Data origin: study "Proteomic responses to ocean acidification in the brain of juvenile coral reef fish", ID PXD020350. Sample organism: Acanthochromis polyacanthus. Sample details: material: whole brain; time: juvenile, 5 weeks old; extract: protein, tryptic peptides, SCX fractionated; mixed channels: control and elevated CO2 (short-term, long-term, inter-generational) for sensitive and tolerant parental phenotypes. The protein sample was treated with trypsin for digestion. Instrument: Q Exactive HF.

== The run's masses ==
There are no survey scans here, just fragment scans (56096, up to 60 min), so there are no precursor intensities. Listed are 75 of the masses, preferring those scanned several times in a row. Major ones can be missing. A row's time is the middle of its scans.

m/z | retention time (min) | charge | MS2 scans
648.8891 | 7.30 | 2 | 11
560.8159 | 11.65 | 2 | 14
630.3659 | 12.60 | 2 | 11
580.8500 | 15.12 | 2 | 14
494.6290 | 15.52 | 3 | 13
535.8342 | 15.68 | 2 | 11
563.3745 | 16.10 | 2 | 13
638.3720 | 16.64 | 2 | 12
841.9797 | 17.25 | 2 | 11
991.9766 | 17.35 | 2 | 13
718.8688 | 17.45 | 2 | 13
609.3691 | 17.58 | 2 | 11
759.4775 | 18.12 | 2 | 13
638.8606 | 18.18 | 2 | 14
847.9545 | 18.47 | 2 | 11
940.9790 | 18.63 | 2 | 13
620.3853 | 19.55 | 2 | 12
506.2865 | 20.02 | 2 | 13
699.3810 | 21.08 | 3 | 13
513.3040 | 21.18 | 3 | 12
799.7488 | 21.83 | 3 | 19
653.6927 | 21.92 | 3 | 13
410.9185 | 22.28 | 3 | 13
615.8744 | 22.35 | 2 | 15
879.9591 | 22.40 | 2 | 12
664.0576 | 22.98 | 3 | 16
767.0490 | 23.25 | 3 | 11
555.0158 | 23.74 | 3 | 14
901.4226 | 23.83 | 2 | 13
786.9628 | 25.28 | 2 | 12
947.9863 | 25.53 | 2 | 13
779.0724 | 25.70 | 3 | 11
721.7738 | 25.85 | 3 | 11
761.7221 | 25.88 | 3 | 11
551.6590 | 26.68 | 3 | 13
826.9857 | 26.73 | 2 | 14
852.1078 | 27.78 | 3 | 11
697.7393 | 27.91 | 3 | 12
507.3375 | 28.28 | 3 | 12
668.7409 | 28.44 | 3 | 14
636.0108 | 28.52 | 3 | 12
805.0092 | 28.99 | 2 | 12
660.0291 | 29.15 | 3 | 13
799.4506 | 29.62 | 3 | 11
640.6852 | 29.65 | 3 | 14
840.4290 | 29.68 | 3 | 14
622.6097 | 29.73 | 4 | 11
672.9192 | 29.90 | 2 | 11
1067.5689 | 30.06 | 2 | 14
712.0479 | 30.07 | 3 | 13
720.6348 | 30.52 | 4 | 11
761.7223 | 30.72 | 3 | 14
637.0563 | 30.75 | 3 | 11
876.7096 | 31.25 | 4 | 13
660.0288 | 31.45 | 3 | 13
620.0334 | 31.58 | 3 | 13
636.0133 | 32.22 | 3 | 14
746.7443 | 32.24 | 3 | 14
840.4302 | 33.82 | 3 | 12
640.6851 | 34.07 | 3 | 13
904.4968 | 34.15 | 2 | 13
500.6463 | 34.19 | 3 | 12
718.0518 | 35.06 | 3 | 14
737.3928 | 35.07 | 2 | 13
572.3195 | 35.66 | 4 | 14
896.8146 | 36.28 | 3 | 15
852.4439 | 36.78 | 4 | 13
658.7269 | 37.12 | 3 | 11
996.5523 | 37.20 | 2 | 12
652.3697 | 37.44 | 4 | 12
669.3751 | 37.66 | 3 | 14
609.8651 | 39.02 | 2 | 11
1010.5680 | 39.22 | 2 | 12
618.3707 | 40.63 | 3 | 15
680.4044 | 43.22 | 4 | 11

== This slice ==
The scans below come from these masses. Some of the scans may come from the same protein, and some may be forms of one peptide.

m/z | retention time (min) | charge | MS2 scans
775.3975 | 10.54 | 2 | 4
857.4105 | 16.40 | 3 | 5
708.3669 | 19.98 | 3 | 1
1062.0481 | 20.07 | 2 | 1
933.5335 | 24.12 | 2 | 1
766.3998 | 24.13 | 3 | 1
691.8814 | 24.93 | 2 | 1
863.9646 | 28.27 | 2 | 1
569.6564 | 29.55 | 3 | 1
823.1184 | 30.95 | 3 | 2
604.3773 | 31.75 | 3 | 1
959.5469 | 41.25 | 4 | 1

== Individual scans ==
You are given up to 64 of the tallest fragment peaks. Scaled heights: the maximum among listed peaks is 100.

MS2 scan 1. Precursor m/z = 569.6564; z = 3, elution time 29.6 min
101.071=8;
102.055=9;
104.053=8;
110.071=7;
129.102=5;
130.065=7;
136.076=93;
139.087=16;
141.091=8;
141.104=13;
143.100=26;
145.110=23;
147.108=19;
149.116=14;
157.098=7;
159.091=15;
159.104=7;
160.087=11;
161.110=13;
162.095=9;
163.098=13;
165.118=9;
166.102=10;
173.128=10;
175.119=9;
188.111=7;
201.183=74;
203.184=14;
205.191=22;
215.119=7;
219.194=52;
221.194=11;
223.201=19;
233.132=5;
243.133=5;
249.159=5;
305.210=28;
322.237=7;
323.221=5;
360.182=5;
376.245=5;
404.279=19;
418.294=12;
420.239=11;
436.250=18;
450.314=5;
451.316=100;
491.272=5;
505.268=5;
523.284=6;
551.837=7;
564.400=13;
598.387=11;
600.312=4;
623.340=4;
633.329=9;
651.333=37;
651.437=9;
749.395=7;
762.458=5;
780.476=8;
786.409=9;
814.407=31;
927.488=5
Likeliest peptide: (+304.21)-MSQYLESLK(+304.21), 0.99
Protein: NADH-cytochrome b5 reductase (A0A3Q1H5V2)
Peaks accounted for: 101.07 (imm. Q); 102.06 (imm. E); 104.05 (imm. M); 136.08 (imm. Y); 305.21 (intact tag); 436.25 (b1); 451.32 (y1); 505.27 (b2-H2O); 523.28 (b2); 564.40 (y2); 623.34 (a3); 633.33 (b3-H2O); 651.33 (b3); 651.44 (y3); 762.46 (y4-H2O); 780.48 (y4); 786.41 (a4); 814.41 (b4); 927.49 (b5)

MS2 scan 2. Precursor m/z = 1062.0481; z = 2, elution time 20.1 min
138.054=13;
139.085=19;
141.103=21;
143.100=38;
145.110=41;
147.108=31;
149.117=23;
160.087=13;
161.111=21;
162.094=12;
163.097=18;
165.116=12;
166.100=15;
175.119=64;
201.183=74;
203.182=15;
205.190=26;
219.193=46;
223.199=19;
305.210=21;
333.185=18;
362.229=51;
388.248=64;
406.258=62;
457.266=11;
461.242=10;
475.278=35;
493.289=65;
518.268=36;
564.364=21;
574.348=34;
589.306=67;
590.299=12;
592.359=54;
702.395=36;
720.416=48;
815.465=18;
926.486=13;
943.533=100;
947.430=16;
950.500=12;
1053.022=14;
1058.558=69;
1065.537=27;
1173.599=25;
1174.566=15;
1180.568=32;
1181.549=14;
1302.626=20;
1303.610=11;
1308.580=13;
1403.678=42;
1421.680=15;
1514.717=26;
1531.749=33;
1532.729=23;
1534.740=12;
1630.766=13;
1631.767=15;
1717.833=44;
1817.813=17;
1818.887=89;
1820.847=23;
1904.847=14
Likeliest peptide: (+304.21)-TSVQTEDDQLIAGQSAR, 0.99
Protein: Catenin alpha-2 (A0A3Q1G0M8)
Peaks accounted for: 175.12 (y1); 305.21 (intact tag); 333.19 (y3); 406.26 (b1); 461.24 (y4); 475.28 (b2-H2O); 493.29 (b2); 518.27 (y5); 564.36 (a3); 574.35 (b3-H2O); 589.31 (y6); 592.36 (b3); 702.40 (y7); 720.42 (b4); 815.47 (y8); 943.53 (y9); 950.50 (b6); 1053.02 (parent-H2O++); 1058.56 (y10); 1065.54 (b7); 1173.60 (y11); 1180.57 (b8); 1302.63 (y12); 1403.68 (y13); 1421.68 (b10); 1514.72 (y14-NH3); 1531.75 (y14); 1717.83 (y16)

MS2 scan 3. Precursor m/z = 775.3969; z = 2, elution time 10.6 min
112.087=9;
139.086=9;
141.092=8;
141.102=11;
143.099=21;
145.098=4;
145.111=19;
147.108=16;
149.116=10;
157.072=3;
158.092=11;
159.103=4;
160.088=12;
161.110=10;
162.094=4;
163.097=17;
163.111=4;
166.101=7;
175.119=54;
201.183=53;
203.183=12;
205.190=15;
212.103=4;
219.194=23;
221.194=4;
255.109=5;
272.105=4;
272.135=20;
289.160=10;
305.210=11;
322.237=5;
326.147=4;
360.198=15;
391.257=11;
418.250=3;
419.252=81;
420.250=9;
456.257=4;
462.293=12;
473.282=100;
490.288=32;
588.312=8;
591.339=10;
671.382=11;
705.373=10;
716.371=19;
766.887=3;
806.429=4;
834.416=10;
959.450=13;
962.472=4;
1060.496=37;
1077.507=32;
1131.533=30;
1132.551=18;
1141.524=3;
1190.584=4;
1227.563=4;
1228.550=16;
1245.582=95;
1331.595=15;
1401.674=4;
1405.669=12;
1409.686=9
Likeliest peptide: (+304.21)-NATNEQDLANR, 0.99
Protein: Catenin alpha-2 (A0A3Q1G0M8)
Peaks accounted for: 112.09 (imm. R-NH3); 158.09 (y1-NH3); 175.12 (y1); 272.14 (y2-NH3); 289.16 (y2); 305.21 (intact tag); 360.20 (y3); 391.26 (a1); 419.25 (b1); 456.26 (y4-NH3); 462.29 (a2); 473.28 (y4); 490.29 (b2); 588.31 (y5); 591.34 (b3); 705.37 (b4); 716.37 (y6); 766.89 (parent-NH3++); 806.43 (a5); 834.42 (b5); 959.45 (y8); 962.47 (b6); 1060.50 (y9); 1077.51 (b7); 1131.53 (y10); 1190.58 (b8)

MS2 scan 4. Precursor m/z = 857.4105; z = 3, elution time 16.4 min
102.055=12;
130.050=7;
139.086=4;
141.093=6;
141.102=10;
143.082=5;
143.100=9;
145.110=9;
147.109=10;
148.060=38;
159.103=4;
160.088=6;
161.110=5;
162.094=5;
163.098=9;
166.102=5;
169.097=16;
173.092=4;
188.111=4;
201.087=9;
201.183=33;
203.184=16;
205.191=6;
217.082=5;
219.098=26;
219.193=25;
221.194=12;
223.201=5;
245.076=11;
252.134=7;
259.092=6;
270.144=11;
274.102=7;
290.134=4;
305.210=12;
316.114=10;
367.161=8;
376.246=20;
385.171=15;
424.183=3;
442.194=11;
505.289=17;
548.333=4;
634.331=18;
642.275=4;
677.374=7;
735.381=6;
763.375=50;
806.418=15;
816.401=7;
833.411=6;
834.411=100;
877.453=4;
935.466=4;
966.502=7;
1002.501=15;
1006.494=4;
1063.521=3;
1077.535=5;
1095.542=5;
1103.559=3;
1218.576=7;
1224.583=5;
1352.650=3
Likeliest peptide: (+304.21)-AEEEAPATDGAEEK(+304.21)DEAAE, 0.99
Protein: High mobility group nucleosome binding domain 1b (A0A3Q1EB41)
Peaks accounted for: 102.06 (imm. E); 130.05 (y1-H2O); 141.10 (int. AP-CO); 143.08 (int. AA); 148.06 (y1); 169.10 (int. AP); 173.09 (int. AT); 201.09 (y2-H2O); 217.08 (int. TD); 219.10 (y2); 245.08 (int. DE); 252.13 (int. PAT-H2O); 259.09 (int. EE); 270.14 (int. PAT); 274.10 (int. TDG); 290.13 (y3); 305.21 (intact tag); 316.11 (int. DEA); 376.25 (b1); 385.17 (int. PATD); 442.19 (int. PATDG); 505.29 (b2); 548.33 (int. K(+304.21)D); 634.33 (b3); 677.37 (int. EK(+304.21)D); 735.38 (a4); 763.38 (b4); 806.42 (a5); 816.40 (b5-H2O); 834.41 (b5); 966.50 (y6); 1002.50 (b7); 1077.54 (y7-H2O); 1095.54 (y7); 1103.56 (b8); 1218.58 (b9); 1224.58 (y8); 1352.65 (y10)

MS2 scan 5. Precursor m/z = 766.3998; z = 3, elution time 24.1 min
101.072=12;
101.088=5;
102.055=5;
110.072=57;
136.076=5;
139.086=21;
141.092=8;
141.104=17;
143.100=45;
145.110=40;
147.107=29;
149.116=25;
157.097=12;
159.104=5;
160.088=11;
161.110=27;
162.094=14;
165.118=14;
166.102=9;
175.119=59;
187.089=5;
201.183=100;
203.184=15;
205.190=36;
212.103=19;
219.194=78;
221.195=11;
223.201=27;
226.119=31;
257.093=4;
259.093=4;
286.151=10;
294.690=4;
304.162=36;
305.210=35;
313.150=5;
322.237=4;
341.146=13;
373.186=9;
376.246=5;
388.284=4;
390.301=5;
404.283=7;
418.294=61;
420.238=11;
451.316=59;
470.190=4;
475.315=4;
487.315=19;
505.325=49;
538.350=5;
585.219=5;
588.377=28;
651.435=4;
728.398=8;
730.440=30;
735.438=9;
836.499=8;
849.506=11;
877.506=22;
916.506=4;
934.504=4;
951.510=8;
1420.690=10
Likeliest peptide: (+304.21)-LSPQFPNEEDTFHK(+304.21), 0.90
Protein: Translation initiation factor eIF2B subunit beta (A0A3Q1FH13)
Peaks accounted for: 101.07 (imm. Q); 102.06 (imm. E); 110.07 (imm. H); 294.69 (y2++); 305.21 (intact tag); 313.15 (int. SPQ); 341.15 (int. PNE); 373.19 (int. PQF); 390.30 (a1); 418.29 (b1); 451.32 (y1); 487.32 (b2-H2O); 505.33 (b2); 588.38 (y2); 730.44 (b4); 735.44 (y3); 836.50 (y4); 849.51 (a5); 877.51 (b5); 934.50 (y5-NH3); 951.51 (y5); 1420.69 (y9)

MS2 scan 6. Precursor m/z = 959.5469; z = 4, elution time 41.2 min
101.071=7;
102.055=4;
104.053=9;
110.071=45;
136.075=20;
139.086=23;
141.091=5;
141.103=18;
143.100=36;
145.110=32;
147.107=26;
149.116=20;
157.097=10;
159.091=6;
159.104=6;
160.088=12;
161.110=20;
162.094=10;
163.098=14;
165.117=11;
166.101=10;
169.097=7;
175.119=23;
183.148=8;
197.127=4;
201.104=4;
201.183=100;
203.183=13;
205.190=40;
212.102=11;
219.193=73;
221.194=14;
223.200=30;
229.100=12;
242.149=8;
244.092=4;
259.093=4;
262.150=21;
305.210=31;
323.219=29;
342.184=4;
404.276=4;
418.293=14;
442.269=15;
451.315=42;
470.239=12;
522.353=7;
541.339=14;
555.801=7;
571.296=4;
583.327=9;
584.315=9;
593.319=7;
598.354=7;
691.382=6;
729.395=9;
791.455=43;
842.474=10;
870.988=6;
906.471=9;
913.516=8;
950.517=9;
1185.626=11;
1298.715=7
Likeliest peptide: (+304.21)-HVGMIAGGTGITPMLQLITAVMK(+304.21)DPQDK(+304.21), 0.90
Protein: NADH-cytochrome b5 reductase (A0A3Q1H5V2)
Peaks accounted for: 101.07 (imm. Q); 104.05 (imm. M); 110.07 (imm. H); 242.15 (int. IAG); 305.21 (intact tag); 342.18 (int. PML); 442.27 (b1); 451.32 (y1); 470.24 (int. PMLQ); 541.34 (b2); 555.80 (b9-H2O++); 583.33 (int. PMLQL); 584.32 (b10-H2O++); 593.32 (b10++); 598.35 (b3); 691.38 (b12-H2O++); 729.40 (b4); 791.46 (y4); 842.47 (b5); 870.99 (b15++); 906.47 (y5); 913.52 (b6); 1185.63 (b10); 1298.72 (b11)

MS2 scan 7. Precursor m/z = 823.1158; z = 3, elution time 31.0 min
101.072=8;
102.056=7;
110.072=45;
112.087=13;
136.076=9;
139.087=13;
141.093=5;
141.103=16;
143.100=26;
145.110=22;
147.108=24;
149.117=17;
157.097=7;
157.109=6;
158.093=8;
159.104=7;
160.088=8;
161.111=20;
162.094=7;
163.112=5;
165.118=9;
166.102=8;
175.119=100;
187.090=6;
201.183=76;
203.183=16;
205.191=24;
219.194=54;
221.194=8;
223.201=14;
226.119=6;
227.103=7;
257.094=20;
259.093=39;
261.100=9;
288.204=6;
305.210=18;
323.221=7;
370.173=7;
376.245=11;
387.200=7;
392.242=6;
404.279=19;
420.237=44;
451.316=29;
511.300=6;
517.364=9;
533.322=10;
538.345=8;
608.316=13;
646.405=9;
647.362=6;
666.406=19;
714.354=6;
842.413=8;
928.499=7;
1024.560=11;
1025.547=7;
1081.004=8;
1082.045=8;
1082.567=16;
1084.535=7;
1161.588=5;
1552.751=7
Likeliest peptide: (+304.21)-DILLRPELEEIQVNNPDR, 0.99
Protein: NADH-cytochrome b5 reductase (A0A3Q1H5V2)
Peaks accounted for: 101.07 (imm. Q); 102.06 (imm. E); 112.09 (imm. R-NH3); 157.11 (y1-H2O); 158.09 (y1-NH3); 175.12 (y1); 305.21 (intact tag); 370.17 (y3-NH3); 387.20 (y3); 392.24 (a1); 420.24 (b1); 533.32 (b2); 646.41 (b3); 714.35 (y6); 842.41 (y7); 1024.56 (y17++); 1084.54 (y9); 1552.75 (y13)

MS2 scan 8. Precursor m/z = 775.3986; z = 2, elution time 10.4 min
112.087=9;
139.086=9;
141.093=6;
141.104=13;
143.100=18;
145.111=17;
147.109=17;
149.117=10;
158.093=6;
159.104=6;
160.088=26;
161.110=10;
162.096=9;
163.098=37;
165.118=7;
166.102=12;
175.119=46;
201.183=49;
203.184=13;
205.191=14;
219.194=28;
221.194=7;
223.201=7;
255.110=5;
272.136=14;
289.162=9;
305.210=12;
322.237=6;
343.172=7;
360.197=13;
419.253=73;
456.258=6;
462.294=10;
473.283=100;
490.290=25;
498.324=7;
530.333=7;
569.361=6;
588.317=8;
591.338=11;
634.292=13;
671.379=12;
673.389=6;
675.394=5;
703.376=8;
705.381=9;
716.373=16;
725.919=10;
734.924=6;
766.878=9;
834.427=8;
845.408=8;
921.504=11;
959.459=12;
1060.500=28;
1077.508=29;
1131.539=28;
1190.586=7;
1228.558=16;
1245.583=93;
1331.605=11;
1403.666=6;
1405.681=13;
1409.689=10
The same precursor as scan 3 and at about the same time. Shared peaks include that scan's y2, y3, y4, y5, y6, y8, y9 and y10.
Likeliest peptide: (+304.21)-NATNEQDLANR, 0.99
Protein: Catenin alpha-2 (A0A3Q1G0M8)
Peaks accounted for: 112.09 (imm. R-NH3); 158.09 (y1-NH3); 175.12 (y1); 272.14 (y2-NH3); 289.16 (y2); 305.21 (intact tag); 343.17 (y3-NH3); 360.20 (y3); 419.25 (b1); 456.26 (y4-NH3); 462.29 (a2); 473.28 (y4); 490.29 (b2); 588.32 (y5); 591.34 (b3); 705.38 (b4); 716.37 (y6); 766.88 (parent-NH3++); 834.43 (b5); 845.41 (y7); 959.46 (y8); 1060.50 (y9); 1077.51 (b7); 1131.54 (y10); 1190.59 (b8)

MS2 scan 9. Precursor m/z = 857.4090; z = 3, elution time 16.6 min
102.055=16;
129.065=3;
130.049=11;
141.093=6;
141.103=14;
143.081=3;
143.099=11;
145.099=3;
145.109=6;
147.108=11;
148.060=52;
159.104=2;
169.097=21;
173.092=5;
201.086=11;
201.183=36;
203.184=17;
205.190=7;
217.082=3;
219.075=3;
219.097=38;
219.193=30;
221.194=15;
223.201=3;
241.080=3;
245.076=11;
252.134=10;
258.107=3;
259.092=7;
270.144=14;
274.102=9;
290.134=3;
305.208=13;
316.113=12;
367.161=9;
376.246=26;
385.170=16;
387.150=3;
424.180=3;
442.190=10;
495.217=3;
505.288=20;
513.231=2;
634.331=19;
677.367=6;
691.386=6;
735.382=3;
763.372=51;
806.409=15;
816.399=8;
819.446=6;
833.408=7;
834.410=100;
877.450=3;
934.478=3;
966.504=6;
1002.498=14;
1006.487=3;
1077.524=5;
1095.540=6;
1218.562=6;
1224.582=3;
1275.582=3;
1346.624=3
Same precursor as scan 4 and at about the same time. Recurring here: that scan's b7, b9, y1, y2, y3, y6, y7 and y8.
Likeliest peptide: (+304.21)-AEEEAPATDGAEEK(+304.21)DEAAE, 0.99
Protein: High mobility group nucleosome binding domain 1b (A0A3Q1EB41)
Peaks accounted for: 102.06 (imm. E); 129.07 (int. GA); 130.05 (y1-H2O); 141.10 (int. AP-CO); 143.08 (int. AA); 148.06 (y1); 169.10 (int. AP); 173.09 (int. AT); 201.09 (y2-H2O); 217.08 (int. TD); 219.10 (y2); 241.08 (int. EE-H2O); 245.08 (int. DE); 252.13 (int. PAT-H2O); 258.11 (int. GAE); 259.09 (int. EE); 270.14 (int. PAT); 274.10 (int. TDG); 290.13 (y3); 305.21 (intact tag); 316.11 (int. DEA); 376.25 (b1); 385.17 (int. PATD); 387.15 (int. GAEE); 442.19 (int. PATDG); 505.29 (b2); 513.23 (int. PATDGA); 634.33 (b3); 691.39 (int. EEK(+304.21)); 735.38 (a4); 763.37 (b4); 806.41 (a5); 816.40 (b5-H2O); 834.41 (b5); 966.50 (y6); 1002.50 (b7); 1077.52 (y7-H2O); 1095.54 (y7); 1218.56 (b9); 1224.58 (y8); 1275.58 (b10); 1346.62 (b11)

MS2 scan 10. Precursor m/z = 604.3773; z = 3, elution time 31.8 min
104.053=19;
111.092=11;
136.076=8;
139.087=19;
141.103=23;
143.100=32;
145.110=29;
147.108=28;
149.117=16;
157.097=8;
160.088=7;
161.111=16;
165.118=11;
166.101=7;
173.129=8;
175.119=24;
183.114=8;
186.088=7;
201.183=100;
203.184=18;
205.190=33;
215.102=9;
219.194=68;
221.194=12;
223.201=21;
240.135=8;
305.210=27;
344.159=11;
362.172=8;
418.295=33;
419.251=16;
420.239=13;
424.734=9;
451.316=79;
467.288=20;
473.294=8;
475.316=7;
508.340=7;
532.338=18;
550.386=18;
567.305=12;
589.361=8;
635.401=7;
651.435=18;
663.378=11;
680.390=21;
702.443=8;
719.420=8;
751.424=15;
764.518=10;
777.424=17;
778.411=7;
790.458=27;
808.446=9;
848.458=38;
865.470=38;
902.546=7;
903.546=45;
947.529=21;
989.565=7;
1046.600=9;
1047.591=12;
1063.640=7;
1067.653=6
Likeliest peptide: (+304.21)-NLMNAVVLTVK(+304.21) with an M+1 precursor, 0.99
Protein: Catenin alpha-2 (A0A3Q1G0M8)
Peaks accounted for: 104.05 (imm. M); 305.21 (intact tag); 419.25 (b1); 451.32 (y1); 508.34 (y7-H2O++); 532.34 (b2); 550.39 (y2); 651.44 (y3); 663.38 (b3); 764.52 (y4); 777.42 (b4); 848.46 (b5); 947.53 (b6); 1046.60 (b7)

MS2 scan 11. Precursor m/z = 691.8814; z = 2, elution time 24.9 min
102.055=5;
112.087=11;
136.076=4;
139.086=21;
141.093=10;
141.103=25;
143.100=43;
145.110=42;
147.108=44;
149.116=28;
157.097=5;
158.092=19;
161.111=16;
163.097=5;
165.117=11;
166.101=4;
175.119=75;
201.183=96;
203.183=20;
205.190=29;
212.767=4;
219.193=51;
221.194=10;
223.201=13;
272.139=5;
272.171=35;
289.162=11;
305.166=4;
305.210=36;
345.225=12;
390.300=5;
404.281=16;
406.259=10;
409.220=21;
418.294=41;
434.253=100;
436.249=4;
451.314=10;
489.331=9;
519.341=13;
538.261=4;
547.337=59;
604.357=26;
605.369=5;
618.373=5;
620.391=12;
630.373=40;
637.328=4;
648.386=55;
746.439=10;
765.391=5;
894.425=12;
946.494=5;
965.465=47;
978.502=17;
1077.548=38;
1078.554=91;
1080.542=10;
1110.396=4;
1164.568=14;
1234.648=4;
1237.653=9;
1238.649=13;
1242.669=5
Likeliest peptide: (+304.21)-IAEQVESFR, 0.99
Protein: Catenin alpha-2 (A0A3Q1G0M8)
Peaks accounted for: 102.06 (imm. E); 112.09 (imm. R-NH3); 158.09 (y1-NH3); 175.12 (y1); 305.17 (y2-NH3); 305.21 (intact tag); 390.30 (a1); 409.22 (y3); 418.29 (b1); 489.33 (b2); 538.26 (y4); 618.37 (b3); 637.33 (y5); 746.44 (b4); 765.39 (y6); 894.43 (y7); 965.47 (y8)

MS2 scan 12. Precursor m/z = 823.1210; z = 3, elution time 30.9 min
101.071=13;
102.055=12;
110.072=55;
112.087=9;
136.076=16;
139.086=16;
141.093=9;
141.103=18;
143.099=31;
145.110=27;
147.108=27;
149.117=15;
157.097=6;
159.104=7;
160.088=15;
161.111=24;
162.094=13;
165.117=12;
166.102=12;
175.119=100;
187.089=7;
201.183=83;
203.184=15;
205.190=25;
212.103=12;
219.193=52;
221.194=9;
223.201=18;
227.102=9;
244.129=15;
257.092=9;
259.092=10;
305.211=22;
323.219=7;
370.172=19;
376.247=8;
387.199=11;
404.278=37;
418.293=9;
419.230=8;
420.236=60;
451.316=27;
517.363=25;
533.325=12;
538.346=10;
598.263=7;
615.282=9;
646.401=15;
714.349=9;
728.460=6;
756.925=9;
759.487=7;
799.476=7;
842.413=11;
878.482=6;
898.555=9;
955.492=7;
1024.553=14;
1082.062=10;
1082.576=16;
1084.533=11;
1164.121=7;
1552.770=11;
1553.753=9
The same precursor as scan 7 and at about the same time. Shared peaks include that scan's b3, y1, y3, y6, y7, y9, y13 and y17++.
Likeliest peptide: (+304.21)-DILLRPELEEIQVNNPDR, 0.99
Protein: NADH-cytochrome b5 reductase (A0A3Q1H5V2)
Peaks accounted for: 101.07 (imm. Q); 102.06 (imm. E); 112.09 (imm. R-NH3); 175.12 (y1); 305.21 (intact tag); 370.17 (y3-NH3); 387.20 (y3); 420.24 (b1); 533.33 (b2); 598.26 (y5-NH3); 615.28 (y5); 646.40 (b3); 714.35 (y6); 756.93 (b10++); 759.49 (b4); 842.41 (y7); 898.56 (b5-NH3); 955.49 (y8); 1024.55 (y17++); 1084.53 (y9); 1552.77 (y13)

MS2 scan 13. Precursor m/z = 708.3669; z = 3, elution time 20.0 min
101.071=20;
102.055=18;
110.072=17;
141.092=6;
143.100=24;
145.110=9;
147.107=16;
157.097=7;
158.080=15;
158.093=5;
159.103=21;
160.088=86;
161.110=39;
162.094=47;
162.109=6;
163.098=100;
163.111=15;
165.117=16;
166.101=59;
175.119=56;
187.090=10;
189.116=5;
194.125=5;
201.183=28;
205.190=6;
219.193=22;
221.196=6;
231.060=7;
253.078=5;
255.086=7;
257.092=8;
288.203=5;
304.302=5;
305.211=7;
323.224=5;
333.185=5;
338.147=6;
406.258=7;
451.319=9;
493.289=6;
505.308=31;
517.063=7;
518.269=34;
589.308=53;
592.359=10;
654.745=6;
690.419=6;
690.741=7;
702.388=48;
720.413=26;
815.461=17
The same neutral mass as scan 2, in a different charge state and at about the same time. The peaks in common include that scan's b3, b4, y1, y3, y5, y6, y7 and y8.
Likeliest peptide: (+304.21)-TSVQTEDDQLIAGQSAR, 0.99
Protein: Catenin alpha-2 (A0A3Q1G0M8)
Peaks accounted for: 101.07 (imm. Q); 102.06 (imm. E); 158.09 (y1-NH3); 175.12 (y1); 305.21 (intact tag); 333.19 (y3); 406.26 (b1); 493.29 (b2); 518.27 (y5); 589.31 (y6); 592.36 (b3); 702.39 (y7); 720.41 (b4); 815.46 (y8)

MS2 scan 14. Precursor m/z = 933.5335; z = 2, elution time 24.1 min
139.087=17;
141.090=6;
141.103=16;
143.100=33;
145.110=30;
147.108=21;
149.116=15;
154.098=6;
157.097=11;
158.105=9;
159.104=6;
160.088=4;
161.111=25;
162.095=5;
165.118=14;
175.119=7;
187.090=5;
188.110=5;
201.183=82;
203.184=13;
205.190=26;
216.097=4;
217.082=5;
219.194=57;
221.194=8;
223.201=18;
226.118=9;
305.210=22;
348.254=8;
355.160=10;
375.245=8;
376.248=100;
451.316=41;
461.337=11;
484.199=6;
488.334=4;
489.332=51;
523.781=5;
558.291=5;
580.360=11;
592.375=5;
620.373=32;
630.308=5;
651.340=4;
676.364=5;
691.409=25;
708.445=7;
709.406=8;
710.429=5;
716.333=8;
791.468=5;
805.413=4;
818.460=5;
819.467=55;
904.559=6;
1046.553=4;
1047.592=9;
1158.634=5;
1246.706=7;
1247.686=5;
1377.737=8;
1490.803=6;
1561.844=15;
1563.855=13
Likeliest peptide: (+304.21)-AIMAQLPQEEK(+304.21), 0.99
Protein: Catenin alpha-2 (A0A3Q1G0M8)
Peaks accounted for: 305.21 (intact tag); 348.25 (a1); 355.16 (int. PQE); 376.25 (b1); 451.32 (y1); 461.34 (a2); 484.20 (int. PQEE); 489.33 (b2); 580.36 (y2); 592.38 (a3); 620.37 (b3); 691.41 (b4); 709.41 (y3); 791.47 (a5); 819.47 (b5); 1047.59 (y6); 1158.63 (y7-NH3); 1246.71 (y8); 1377.74 (y9); 1490.80 (y10)

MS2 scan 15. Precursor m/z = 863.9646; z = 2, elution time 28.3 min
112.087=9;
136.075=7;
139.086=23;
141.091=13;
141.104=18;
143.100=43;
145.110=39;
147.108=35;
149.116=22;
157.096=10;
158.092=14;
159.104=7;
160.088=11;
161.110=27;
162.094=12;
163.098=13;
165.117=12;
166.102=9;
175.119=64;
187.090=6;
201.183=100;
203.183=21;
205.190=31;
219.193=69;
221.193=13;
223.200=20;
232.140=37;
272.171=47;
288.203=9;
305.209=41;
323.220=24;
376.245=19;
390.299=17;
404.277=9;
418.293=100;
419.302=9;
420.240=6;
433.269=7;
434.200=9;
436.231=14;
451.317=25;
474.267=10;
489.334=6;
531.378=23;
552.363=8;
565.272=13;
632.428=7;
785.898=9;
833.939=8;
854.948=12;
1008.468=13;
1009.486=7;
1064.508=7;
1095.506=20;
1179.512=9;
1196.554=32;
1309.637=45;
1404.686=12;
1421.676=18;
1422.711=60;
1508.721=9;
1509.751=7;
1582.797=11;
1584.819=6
Likeliest peptide: (+304.21)-LLTSGGLSEENFR, 0.99
Protein: Translation initiation factor eIF2B subunit beta (A0A3Q1FH13)
Peaks accounted for: 112.09 (imm. R-NH3); 158.09 (y1-NH3); 175.12 (y1); 390.30 (a1); 418.29 (b1); 436.23 (y3); 531.38 (b2); 565.27 (y4); 632.43 (b3); 1008.47 (y9); 1095.51 (y10); 1196.55 (y11); 1309.64 (y12)

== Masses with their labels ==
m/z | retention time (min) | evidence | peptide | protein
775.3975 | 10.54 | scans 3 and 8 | (+304.21)-NATNEQDLANR | Catenin alpha-2 (A0A3Q1G0M8)
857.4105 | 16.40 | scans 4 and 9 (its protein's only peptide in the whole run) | (+304.21)-AEEEAPATDGAEEK(+304.21)DEAAE | High mobility group nucleosome binding domain 1b (A0A3Q1EB41) (rests on one peptide)
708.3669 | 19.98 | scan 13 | (+304.21)-TSVQTEDDQLIAGQSAR | Catenin alpha-2 (A0A3Q1G0M8)
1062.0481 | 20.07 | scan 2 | (+304.21)-TSVQTEDDQLIAGQSAR | Catenin alpha-2 (A0A3Q1G0M8)
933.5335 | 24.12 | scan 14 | (+304.21)-AIMAQLPQEEK(+304.21) | Catenin alpha-2 (A0A3Q1G0M8)
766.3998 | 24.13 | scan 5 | (+304.21)-LSPQFPNEEDTFHK(+304.21) | Translation initiation factor eIF2B subunit beta (A0A3Q1FH13)
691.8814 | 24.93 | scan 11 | (+304.21)-IAEQVESFR | Catenin alpha-2 (A0A3Q1G0M8)
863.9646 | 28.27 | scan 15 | (+304.21)-LLTSGGLSEENFR | Translation initiation factor eIF2B subunit beta (A0A3Q1FH13)
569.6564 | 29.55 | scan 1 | (+304.21)-MSQYLESLK(+304.21) | NADH-cytochrome b5 reductase (A0A3Q1H5V2)
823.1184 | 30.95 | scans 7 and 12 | (+304.21)-DILLRPELEEIQVNNPDR | NADH-cytochrome b5 reductase (A0A3Q1H5V2)
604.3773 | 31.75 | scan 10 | (+304.21)-NLMNAVVLTVK(+304.21) with an M+1 precursor | Catenin alpha-2 (A0A3Q1G0M8)
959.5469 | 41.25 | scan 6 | (+304.21)-HVGMIAGGTGITPMLQLITAVMK(+304.21)DPQDK(+304.21) | NADH-cytochrome b5 reductase (A0A3Q1H5V2)

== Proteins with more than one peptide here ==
- Scans 1, 6, 7 and 12: 3 peptides of NADH-cytochrome b5 reductase (A0A3Q1H5V2). These scans cover residues 133-141, 180-207 and 221-238 of its 257 residues.
- Scans 2, 3, 8, 10, 11, 13 and 14: 5 peptides of Catenin alpha-2 (A0A3Q1G0M8). These scans cover residues 165-175, 653-680, 683-691 and 823-833 of its 905 residues.
- Scans 5 and 15: 2 peptides of Translation initiation factor eIF2B subunit beta (A0A3Q1FH13). These scans cover residues 115-127 and 278-291 of its 355 residues.